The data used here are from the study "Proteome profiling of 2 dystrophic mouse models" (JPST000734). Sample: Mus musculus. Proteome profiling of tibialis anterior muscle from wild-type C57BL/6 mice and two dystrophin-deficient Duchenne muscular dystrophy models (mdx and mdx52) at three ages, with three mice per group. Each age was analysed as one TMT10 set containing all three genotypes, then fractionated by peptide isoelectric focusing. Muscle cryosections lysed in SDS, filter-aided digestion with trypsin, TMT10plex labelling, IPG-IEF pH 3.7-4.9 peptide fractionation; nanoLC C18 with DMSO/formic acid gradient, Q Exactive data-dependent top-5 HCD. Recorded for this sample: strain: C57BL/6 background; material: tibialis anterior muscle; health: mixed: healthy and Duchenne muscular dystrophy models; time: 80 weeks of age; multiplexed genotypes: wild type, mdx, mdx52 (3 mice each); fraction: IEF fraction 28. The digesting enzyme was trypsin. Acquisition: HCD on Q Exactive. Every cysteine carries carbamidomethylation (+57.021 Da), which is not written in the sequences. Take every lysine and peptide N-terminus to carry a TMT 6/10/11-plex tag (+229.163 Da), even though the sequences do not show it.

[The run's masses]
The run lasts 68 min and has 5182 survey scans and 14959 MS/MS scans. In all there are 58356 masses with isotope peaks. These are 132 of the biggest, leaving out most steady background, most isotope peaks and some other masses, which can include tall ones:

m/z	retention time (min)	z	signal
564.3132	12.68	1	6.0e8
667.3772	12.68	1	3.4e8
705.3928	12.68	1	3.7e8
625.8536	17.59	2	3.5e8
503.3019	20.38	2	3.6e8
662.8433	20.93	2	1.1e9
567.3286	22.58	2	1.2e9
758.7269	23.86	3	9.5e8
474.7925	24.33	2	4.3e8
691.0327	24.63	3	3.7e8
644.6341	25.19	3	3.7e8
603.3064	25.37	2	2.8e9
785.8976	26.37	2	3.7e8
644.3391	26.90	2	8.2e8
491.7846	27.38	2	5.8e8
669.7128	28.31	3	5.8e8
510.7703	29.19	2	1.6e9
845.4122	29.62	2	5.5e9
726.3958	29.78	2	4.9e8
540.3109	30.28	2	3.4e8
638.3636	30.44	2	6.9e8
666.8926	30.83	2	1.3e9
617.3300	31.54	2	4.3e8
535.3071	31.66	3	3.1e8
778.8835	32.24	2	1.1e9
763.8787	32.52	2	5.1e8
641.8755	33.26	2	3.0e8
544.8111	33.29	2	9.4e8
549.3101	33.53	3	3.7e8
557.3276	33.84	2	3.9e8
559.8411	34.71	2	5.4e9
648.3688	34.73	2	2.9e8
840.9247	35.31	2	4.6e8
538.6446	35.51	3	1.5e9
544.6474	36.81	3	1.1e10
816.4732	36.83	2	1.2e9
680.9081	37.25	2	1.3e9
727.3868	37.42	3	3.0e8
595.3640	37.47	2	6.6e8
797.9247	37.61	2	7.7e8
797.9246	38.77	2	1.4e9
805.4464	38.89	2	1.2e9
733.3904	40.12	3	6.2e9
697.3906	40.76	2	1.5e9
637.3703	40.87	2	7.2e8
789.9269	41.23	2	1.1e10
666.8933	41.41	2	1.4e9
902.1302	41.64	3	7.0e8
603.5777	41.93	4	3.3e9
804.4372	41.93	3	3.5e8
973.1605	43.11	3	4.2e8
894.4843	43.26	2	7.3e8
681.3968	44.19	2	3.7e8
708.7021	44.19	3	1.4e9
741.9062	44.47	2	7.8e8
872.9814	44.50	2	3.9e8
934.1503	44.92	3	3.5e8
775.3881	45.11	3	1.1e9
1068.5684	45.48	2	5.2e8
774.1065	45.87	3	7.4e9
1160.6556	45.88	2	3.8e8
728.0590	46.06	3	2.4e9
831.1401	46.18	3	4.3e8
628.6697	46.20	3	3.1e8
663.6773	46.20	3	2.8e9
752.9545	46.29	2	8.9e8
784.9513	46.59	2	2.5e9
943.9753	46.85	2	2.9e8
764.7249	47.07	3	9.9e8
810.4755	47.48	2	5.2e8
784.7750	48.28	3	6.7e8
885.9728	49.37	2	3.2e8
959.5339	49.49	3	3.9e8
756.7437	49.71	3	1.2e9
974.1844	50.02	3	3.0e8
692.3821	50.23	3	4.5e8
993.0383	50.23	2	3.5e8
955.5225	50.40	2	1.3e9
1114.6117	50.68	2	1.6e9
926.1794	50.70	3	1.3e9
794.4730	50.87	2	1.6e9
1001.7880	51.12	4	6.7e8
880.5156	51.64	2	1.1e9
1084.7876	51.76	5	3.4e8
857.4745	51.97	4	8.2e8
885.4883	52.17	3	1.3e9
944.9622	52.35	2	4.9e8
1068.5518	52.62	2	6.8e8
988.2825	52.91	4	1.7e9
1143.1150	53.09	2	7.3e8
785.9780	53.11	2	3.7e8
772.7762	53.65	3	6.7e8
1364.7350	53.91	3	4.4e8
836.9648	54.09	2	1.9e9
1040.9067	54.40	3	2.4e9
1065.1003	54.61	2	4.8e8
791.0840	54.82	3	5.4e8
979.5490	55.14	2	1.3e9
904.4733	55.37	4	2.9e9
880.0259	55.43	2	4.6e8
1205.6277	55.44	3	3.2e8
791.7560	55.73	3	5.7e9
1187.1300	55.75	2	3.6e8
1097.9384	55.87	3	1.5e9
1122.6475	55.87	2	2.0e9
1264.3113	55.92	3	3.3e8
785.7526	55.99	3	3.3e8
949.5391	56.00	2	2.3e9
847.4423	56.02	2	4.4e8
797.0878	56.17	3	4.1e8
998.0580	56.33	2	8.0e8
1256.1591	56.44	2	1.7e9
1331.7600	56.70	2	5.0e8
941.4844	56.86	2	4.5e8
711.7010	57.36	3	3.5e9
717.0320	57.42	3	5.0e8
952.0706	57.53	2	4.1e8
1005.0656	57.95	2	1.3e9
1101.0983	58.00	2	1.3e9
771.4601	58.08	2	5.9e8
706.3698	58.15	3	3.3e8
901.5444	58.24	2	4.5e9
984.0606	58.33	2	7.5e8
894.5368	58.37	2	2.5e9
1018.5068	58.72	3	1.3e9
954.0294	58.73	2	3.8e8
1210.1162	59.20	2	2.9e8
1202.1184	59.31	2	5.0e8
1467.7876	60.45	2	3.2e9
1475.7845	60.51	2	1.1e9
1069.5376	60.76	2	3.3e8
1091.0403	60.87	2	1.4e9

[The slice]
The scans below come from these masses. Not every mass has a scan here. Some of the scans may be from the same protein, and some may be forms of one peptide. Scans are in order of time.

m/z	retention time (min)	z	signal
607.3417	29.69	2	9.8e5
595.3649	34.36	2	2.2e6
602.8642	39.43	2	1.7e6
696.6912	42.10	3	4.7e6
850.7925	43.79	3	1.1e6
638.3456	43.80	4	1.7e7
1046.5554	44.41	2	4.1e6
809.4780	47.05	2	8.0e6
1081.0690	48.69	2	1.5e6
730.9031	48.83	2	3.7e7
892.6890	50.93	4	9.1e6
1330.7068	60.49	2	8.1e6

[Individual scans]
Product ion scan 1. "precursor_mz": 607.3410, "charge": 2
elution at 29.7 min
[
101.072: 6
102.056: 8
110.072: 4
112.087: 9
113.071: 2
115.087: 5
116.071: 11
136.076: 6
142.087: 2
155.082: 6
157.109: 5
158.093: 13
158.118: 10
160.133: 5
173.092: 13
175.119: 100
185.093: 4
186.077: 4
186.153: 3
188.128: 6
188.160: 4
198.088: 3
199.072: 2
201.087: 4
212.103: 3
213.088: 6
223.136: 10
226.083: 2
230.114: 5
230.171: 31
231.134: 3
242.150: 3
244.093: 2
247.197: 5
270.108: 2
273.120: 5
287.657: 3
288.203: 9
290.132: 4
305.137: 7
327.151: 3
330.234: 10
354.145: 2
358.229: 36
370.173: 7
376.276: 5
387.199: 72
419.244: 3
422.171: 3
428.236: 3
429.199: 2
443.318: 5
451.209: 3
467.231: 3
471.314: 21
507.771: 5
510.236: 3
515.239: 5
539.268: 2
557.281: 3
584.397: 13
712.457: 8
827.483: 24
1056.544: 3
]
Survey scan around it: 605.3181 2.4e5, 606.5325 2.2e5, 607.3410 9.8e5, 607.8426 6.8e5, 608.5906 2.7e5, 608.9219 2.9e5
Annotated peaks: {"175.119": "y1", "387.199": "y3", "358.229": "b1", "471.314": "b2", "584.397": "b3", "712.457": "b4", "827.483": "b5", "157.109": "y1-H2O", "158.093": "y1-NH3", "273.120": "y2-NH3", "370.173": "y3-NH3", "330.234": "a1", "443.318": "a2", "185.093": "int DP-CO", "213.088": "int DP", "242.150": "int LQ", "244.093": "int QD", "101.072": "imm. Q", "112.087": "imm. R-NH3", "230.171": "tag ion"}
Putative peptide: QILQDPDR
Probability correct: 95%

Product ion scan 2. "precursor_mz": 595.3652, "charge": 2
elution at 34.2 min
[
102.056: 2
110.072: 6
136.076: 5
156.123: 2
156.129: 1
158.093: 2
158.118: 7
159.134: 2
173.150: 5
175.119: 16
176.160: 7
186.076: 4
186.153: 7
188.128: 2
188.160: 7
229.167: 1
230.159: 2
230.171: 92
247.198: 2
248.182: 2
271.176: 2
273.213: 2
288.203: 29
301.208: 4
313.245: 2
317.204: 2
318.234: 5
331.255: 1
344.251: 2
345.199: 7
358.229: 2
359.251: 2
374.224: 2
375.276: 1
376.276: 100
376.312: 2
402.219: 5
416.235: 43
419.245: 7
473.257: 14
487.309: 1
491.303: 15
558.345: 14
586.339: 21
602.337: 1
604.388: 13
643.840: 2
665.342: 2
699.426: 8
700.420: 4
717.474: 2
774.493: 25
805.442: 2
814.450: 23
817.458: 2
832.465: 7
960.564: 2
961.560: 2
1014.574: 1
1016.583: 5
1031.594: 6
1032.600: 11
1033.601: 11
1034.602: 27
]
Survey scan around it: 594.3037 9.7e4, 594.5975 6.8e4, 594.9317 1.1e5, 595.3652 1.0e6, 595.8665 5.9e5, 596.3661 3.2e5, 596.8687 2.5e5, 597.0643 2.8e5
Annotated peaks: {"376.276": "y1", "491.303": "y2", "604.388": "y3", "717.474": "y4", "774.493": "y5", "416.235": "b2", "473.257": "b3", "586.339": "b4", "699.426": "b5", "814.450": "b6", "359.251": "y1-NH3", "558.345": "a4", "102.056": "imm. E", "230.171": "tag ion"}
Putative peptide: EGGLIDK
Probability correct: 40%
Other candidates: EGGLLDK (40%); GGELLDK (5%)

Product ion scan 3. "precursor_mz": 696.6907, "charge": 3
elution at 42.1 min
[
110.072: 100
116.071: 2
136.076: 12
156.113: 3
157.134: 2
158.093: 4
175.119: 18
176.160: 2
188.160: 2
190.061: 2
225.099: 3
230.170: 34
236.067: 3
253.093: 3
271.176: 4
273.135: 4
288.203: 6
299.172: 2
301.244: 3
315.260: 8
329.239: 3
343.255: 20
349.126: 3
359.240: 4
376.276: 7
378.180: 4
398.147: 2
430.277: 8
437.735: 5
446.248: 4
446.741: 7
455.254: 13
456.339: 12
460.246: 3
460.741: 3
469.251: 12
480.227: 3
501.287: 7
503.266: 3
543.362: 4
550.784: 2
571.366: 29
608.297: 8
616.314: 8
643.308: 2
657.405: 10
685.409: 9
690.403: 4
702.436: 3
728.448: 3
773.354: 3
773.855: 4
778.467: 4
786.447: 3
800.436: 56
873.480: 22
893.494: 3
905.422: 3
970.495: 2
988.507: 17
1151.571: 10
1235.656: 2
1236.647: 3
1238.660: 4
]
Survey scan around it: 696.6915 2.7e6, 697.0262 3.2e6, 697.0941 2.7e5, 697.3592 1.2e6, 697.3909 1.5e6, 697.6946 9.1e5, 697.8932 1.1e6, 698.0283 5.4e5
Annotated peaks: {"175.119": "y1", "288.203": "y2", "359.240": "y3", "430.277": "y4", "543.362": "y5", "657.405": "y6", "786.447": "y7", "873.480": "y8", "988.507": "y9", "1151.571": "y10", "343.255": "b1", "456.339": "b2", "571.366": "b3", "685.409": "b4", "800.436": "b5", "469.251": "b6 2+", "550.784": "b7 2+", "608.297": "b8 2+", "773.354": "b11 2+", "158.093": "y1-NH3", "271.176": "y2-NH3", "970.495": "y9-H2O", "460.246": "b6-H2O 2+", "460.741": "b6-NH3 2+", "315.260": "a1", "225.099": "int DH-CO", "253.093": "int DH", "299.172": "int NIA", "110.072": "imm. H", "136.076": "imm. Y", "230.170": "tag ion", "773.855": "b11 2+ isotope"}
Putative peptide: LIDNDHYDSENIAAIR
Probability correct: 99%

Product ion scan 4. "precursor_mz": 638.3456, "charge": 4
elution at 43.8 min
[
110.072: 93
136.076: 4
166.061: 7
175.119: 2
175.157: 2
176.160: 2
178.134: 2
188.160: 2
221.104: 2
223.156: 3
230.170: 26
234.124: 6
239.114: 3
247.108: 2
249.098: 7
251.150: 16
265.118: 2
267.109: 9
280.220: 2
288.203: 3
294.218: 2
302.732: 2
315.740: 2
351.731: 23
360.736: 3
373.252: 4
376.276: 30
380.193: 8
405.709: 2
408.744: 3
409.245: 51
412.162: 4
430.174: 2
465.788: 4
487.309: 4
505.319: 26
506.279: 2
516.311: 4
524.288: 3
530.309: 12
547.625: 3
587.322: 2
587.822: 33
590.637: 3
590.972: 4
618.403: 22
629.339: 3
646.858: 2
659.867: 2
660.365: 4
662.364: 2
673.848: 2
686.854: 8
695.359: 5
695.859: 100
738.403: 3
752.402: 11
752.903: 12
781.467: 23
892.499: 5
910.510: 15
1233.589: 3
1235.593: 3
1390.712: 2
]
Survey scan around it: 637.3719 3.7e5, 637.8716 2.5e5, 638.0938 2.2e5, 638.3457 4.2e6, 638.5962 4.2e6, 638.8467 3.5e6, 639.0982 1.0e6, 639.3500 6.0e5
Annotated peaks: {"376.276": "y1", "505.319": "y2", "618.403": "y3", "781.467": "y4", "910.510": "y5", "524.288": "y6 2+", "294.218": "b1 2+", "351.731": "b2 2+", "409.245": "b3 2+", "465.788": "b4 2+", "530.309": "b5 2+", "587.822": "b6 2+", "1390.712": "b8", "695.859": "b8 2+", "752.402": "b9 2+", "547.625": "b10 3+", "590.637": "b11 3+", "487.309": "y2-H2O", "892.499": "y5-H2O", "629.339": "b7-H2O 2+", "686.854": "b8-H2O 2+", "223.156": "int IH-CO", "239.114": "int HE-CO", "249.098": "int HE-H2O", "251.150": "int IH", "267.109": "int HE", "380.193": "int IHE", "412.162": "int HEY-H2O", "430.174": "int HEY", "110.072": "imm. H", "136.076": "imm. Y", "230.170": "tag ion", "590.972": "b11 3+ isotope", "752.903": "b9 2+ isotope"}
Putative peptide: KDDLEDTDIHEYLEK
Probability correct: 99%

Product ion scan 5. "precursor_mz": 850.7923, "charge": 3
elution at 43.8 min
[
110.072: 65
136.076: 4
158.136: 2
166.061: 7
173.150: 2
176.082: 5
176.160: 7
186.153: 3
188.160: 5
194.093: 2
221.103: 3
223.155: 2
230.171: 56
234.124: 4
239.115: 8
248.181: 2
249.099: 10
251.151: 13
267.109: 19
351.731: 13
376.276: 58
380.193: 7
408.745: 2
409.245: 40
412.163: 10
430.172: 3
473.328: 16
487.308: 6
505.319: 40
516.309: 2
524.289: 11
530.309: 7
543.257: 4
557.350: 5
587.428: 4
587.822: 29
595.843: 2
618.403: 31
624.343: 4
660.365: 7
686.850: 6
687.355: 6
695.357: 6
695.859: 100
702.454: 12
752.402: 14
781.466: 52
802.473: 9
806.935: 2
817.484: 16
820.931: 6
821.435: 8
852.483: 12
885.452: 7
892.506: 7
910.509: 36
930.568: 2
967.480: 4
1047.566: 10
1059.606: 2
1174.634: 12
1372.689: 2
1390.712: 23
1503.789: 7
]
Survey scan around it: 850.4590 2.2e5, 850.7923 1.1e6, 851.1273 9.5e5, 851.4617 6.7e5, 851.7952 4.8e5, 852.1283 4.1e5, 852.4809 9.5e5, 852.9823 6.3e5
Same neutral mass as scan 4, at another charge and at about the same time. Recurring here: that scan's b8 2+, b9 2+, y1, y2, y3, y4, y5 and y6 2+.
Annotated peaks: {"376.276": "y1", "505.319": "y2", "618.403": "y3", "781.466": "y4", "910.509": "y5", "1047.566": "y6", "524.289": "y6 2+", "587.428": "b1", "702.454": "b2", "351.731": "b2 2+", "817.484": "b3", "409.245": "b3 2+", "930.568": "b4", "1059.606": "b5", "530.309": "b5 2+", "1174.634": "b6", "587.822": "b6 2+", "1390.712": "b8", "695.859": "b8 2+", "1503.789": "b9", "752.402": "b9 2+", "820.931": "b10 2+", "885.452": "b11 2+", "487.308": "y2-H2O", "892.506": "y5-H2O", "1372.689": "b8-H2O", "686.850": "b8-H2O 2+", "223.155": "int IH-CO", "239.115": "int HE-CO", "249.099": "int HE-H2O", "251.151": "int IH", "267.109": "int HE", "380.193": "int IHE", "412.163": "int HEY-H2O", "430.172": "int HEY", "543.257": "int IHEY", "110.072": "imm. H", "136.076": "imm. Y", "230.171": "tag ion", "687.355": "b8-H2O 2+ isotope", "821.435": "b10 2+ isotope"}
Putative peptide: KDDLEDTDIHEYLEK
Probability correct: 99%

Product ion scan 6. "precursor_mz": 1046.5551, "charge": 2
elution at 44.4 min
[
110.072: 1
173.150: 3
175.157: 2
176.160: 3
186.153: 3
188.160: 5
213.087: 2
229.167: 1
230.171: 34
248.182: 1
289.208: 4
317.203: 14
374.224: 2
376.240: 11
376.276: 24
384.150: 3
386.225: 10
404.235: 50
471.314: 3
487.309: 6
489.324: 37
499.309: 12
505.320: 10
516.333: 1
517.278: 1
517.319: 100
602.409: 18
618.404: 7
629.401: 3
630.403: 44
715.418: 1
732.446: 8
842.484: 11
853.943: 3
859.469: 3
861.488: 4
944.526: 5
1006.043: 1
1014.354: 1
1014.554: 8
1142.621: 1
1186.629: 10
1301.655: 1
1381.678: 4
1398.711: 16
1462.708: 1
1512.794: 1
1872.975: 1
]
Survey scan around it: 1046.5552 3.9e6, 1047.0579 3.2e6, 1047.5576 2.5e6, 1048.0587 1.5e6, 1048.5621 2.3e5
Annotated peaks: {"376.276": "y1", "505.320": "y2", "618.404": "y3", "732.446": "y4", "861.488": "y5", "1462.708": "y11", "317.203": "b1", "404.235": "b2", "517.319": "b3", "630.403": "b4", "842.484": "b6", "487.309": "y2-H2O", "715.418": "y4-NH3", "944.526": "y6-CH4SO", "1186.629": "y9-CH4SO", "1301.655": "y10-CH4SO", "1398.711": "y11-CH4SO", "386.225": "b2-H2O", "499.309": "b3-H2O", "289.208": "a1", "376.240": "a2", "489.324": "a3", "602.409": "a4", "1014.554": "parent-CH4SO 2+", "213.087": "int PD", "384.150": "int PDGN", "230.171": "tag ion"}
Putative peptide: SSLIPDGNAM(+15.99)ENLEK
Probability correct: 99%

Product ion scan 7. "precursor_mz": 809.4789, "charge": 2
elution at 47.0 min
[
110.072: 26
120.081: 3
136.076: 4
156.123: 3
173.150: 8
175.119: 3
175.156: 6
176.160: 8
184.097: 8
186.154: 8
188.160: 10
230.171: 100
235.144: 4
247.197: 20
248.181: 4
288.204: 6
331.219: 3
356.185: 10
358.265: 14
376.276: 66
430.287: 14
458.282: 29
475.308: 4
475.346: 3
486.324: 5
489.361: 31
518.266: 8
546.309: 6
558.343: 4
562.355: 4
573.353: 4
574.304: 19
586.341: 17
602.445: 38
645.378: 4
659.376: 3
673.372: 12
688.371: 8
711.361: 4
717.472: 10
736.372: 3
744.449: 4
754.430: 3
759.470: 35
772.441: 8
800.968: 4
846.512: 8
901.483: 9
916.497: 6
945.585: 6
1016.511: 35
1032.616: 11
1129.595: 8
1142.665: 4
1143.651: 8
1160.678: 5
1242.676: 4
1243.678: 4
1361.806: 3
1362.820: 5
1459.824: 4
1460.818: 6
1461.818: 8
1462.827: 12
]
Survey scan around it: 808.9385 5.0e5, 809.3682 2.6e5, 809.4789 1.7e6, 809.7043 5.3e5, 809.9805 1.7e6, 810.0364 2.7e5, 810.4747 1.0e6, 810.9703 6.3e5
Annotated peaks: {"376.276": "y1", "489.361": "y2", "602.445": "y3", "717.472": "y4", "846.512": "y5", "945.585": "y6", "1032.616": "y7", "1160.678": "y8", "458.282": "b2", "586.341": "b3", "673.372": "b4", "772.441": "b5", "901.483": "b6", "1016.511": "b7", "1129.595": "b8", "1242.676": "b9", "358.265": "y1-H2O", "1142.665": "y8-H2O", "1143.651": "y8-NH3", "754.430": "b5-H2O", "430.287": "a2", "558.343": "a3", "645.378": "a4", "744.449": "a5", "800.968": "parent-NH3 2+", "230.171": "tag ion", "1243.678": "b9 isotope"}
Putative peptide: DLQSVQ(+0.98)N(+0.98)LLK
Probability correct: 99%

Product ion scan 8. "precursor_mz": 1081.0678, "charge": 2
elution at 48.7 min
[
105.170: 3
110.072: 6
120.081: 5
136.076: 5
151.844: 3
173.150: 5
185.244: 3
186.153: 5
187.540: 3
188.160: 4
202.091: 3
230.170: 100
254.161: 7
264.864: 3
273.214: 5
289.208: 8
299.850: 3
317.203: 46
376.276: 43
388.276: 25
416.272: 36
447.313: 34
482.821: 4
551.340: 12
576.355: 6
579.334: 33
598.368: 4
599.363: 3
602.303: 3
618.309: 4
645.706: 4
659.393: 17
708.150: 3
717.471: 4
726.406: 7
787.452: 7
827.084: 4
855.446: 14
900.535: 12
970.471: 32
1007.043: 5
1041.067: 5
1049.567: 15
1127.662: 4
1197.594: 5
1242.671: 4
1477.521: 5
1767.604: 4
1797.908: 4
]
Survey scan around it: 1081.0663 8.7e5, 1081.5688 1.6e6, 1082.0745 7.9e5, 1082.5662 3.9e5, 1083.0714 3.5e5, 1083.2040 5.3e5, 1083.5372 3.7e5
Annotated peaks: {"376.276": "y1", "447.313": "y2", "576.355": "y3", "317.203": "b1", "416.272": "b2", "579.334": "b3", "726.406": "b4", "855.446": "b5", "970.471": "b6", "1197.594": "b8", "659.393": "y4-CH4SO", "787.452": "y5-CH4SO", "900.535": "y6-CH4SO", "1127.662": "y8-CH4SO", "289.208": "a1", "388.276": "a2", "551.340": "a3", "120.081": "imm. F", "136.076": "imm. Y", "230.170": "tag ion"}
Putative peptide: SVYFEDVQLQM(+15.99)EAK
Probability correct: 99%

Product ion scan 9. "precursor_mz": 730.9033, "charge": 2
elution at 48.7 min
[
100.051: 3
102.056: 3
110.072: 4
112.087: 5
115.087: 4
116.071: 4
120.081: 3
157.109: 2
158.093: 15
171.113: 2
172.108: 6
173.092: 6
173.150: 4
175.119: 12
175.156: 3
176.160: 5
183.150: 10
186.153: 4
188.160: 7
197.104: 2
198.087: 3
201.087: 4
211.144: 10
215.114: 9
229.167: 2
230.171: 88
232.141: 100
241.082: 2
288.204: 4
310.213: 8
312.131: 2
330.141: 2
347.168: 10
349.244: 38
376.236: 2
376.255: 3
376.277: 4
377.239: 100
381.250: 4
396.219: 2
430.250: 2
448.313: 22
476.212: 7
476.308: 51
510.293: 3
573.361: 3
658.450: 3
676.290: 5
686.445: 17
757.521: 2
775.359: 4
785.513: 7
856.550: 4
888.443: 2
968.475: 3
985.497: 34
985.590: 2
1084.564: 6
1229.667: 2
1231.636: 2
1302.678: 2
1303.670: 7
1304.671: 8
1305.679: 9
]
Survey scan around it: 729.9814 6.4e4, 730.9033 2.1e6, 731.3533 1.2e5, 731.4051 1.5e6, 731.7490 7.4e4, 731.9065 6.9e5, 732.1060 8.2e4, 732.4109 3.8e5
Annotated peaks: {"175.119": "y1", "232.141": "y2", "347.168": "y3", "476.212": "y4", "676.290": "y6", "775.359": "y7", "888.443": "y8", "985.497": "y9", "1084.564": "y10", "377.239": "b1", "476.308": "b2", "573.361": "b3", "686.445": "b4", "785.513": "b5", "856.550": "b6", "985.590": "b7", "1229.667": "b9", "157.109": "y1-H2O", "158.093": "y1-NH3", "215.114": "y2-NH3", "330.141": "y3-NH3", "968.475": "y9-NH3", "349.244": "a1", "448.313": "a2", "658.450": "a4", "757.521": "a5", "171.113": "int VA", "173.092": "int AE-CO", "183.150": "int PI-CO", "201.087": "int AE", "211.144": "int PI", "310.213": "int VPI", "381.250": "int PIVA", "510.293": "int PIVAE", "102.056": "imm. E", "112.087": "imm. R-NH3", "120.081": "imm. F", "230.171": "tag ion"}
Putative peptide: FVPIVAEEDGR
Probability correct: 99%

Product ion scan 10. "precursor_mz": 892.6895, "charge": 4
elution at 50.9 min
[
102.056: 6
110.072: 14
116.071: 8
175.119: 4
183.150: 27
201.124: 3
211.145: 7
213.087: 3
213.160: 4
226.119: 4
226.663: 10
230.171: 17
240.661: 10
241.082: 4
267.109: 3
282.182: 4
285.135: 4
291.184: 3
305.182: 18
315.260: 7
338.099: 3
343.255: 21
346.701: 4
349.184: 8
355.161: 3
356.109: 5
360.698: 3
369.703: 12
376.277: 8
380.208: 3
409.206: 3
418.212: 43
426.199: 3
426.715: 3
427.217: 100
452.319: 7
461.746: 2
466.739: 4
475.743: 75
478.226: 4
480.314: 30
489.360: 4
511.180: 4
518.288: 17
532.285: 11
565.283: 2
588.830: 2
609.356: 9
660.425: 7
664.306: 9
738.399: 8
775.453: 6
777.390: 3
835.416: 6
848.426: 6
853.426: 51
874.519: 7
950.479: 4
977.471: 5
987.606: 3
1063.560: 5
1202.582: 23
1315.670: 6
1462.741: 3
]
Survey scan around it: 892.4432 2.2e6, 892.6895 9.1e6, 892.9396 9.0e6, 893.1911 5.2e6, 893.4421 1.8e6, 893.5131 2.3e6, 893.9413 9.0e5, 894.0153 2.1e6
Annotated peaks: {"175.119": "y1", "349.184": "y3", "478.226": "y4", "664.306": "y5", "777.390": "y6", "848.426": "y7", "977.471": "y8", "1202.582": "y10", "1315.670": "y11", "1462.741": "y12", "343.255": "b1", "480.314": "b2", "240.661": "b2 2+", "609.356": "b3", "305.182": "b3 2+", "738.399": "b4", "369.703": "b4 2+", "853.426": "b5", "427.217": "b5 2+", "950.479": "b6", "475.743": "b6 2+", "1063.560": "b7", "532.285": "b7 2+", "588.830": "b8 2+", "360.698": "b4-H2O 2+", "835.416": "b5-H2O", "418.212": "b5-H2O 2+", "466.739": "b6-H2O 2+", "315.260": "a1", "452.319": "a2", "183.150": "int PI-CO", "201.124": "int LS", "211.145": "int PI", "213.087": "int DP", "226.119": "int PQ", "267.109": "int HE", "285.135": "int HF", "355.161": "int PQE", "426.199": "int PQEA", "511.180": "int HEED", "102.056": "imm. E", "110.072": "imm. H", "230.171": "tag ion"}
Putative peptide: LHEEDPILSSASDGTGEHFLPQEAIWESSR at M+1
Probability correct: 99%

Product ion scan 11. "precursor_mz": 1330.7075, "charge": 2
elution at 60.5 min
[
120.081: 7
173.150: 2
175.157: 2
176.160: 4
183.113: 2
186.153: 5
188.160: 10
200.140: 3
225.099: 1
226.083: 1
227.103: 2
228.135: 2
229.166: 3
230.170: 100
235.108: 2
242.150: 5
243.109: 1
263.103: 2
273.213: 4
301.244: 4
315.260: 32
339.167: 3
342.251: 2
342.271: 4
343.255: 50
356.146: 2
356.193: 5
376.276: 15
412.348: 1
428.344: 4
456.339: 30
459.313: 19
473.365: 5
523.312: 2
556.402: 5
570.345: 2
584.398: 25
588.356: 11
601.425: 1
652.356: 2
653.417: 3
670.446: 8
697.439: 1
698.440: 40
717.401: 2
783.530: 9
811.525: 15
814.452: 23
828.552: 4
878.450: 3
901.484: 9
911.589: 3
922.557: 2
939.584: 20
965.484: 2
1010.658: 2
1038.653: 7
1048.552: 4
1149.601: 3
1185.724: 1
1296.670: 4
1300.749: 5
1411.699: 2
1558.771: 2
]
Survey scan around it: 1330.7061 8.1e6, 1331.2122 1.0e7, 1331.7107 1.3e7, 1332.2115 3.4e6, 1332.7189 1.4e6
Annotated peaks: {"376.276": "y1", "523.312": "y2", "652.356": "y3", "878.450": "y5", "965.484": "y6", "343.255": "b1", "456.339": "b2", "584.398": "b3", "698.440": "b4", "811.525": "b5", "939.584": "b6", "1038.653": "b7", "1185.724": "b8", "1300.749": "b9", "459.313": "y2-CH4SO", "588.356": "y3-CH4SO", "717.401": "y4-CH4SO", "814.452": "y5-CH4SO", "901.484": "y6-CH4SO", "1048.552": "y7-CH4SO", "1149.601": "y8-CH4SO", "1296.670": "y9-CH4SO", "1411.699": "y10-CH4SO", "1558.771": "y11-CH4SO", "922.557": "b6-NH3", "315.260": "a1", "428.344": "a2", "556.402": "a3", "670.446": "a4", "783.530": "a5", "911.589": "a6", "1010.658": "a7", "200.140": "int NI-CO", "227.103": "int PE", "228.135": "int NI", "235.108": "int FS", "242.150": "int LQ", "243.109": "int QN", "263.103": "int FD", "356.146": "int PEE", "356.193": "int LQN", "120.081": "imm. F", "230.170": "tag ion"}
Putative peptide: ILQNIQVFDFTFSPEEM(+15.99)K
Probability correct: 99%

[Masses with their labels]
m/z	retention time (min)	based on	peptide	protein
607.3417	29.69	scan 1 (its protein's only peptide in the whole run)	QILQDPDR	Myo18b (rests on one peptide)
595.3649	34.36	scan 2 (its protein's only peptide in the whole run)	EGGLIDK (I or L uncertain)	Kat2a (or a close relative) (rests on one peptide)
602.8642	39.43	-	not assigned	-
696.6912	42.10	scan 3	LIDNDHYDSENIAAIR	Spta1
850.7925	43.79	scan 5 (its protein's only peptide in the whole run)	KDDLEDTDIHEYLEK	Gimap4 (rests on one peptide)
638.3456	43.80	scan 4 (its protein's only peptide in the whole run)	KDDLEDTDIHEYLEK	Gimap4 (rests on one peptide)
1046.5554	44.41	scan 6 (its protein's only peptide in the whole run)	SSLIPDGNAM(+15.99)ENLEK	Trim63 (rests on one peptide)
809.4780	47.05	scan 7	DLQSVQ(+0.98)N(+0.98)LLK	Spta1
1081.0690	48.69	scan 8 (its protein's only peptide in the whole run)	SVYFEDVQLQM(+15.99)EAK	Eef2k (rests on one peptide)
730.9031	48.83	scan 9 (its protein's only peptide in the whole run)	FVPIVAEEDGR	Kcnj11 (rests on one peptide)
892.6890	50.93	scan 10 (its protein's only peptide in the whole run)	LHEEDPILSSASDGTGEHFLPQEAIWESSR at M+1	Tacc2 (rests on one peptide)
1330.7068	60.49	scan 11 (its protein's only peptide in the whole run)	ILQNIQVFDFTFSPEEM(+15.99)K	Akr1a1 (rests on one peptide)

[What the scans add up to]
- Scans 3 and 7: 2 peptides of Spectrin alpha chain, erythrocytic 1 (Spta1, P08032). These scans cover residues 540-555 and 1742-1751 of its 2415 residues.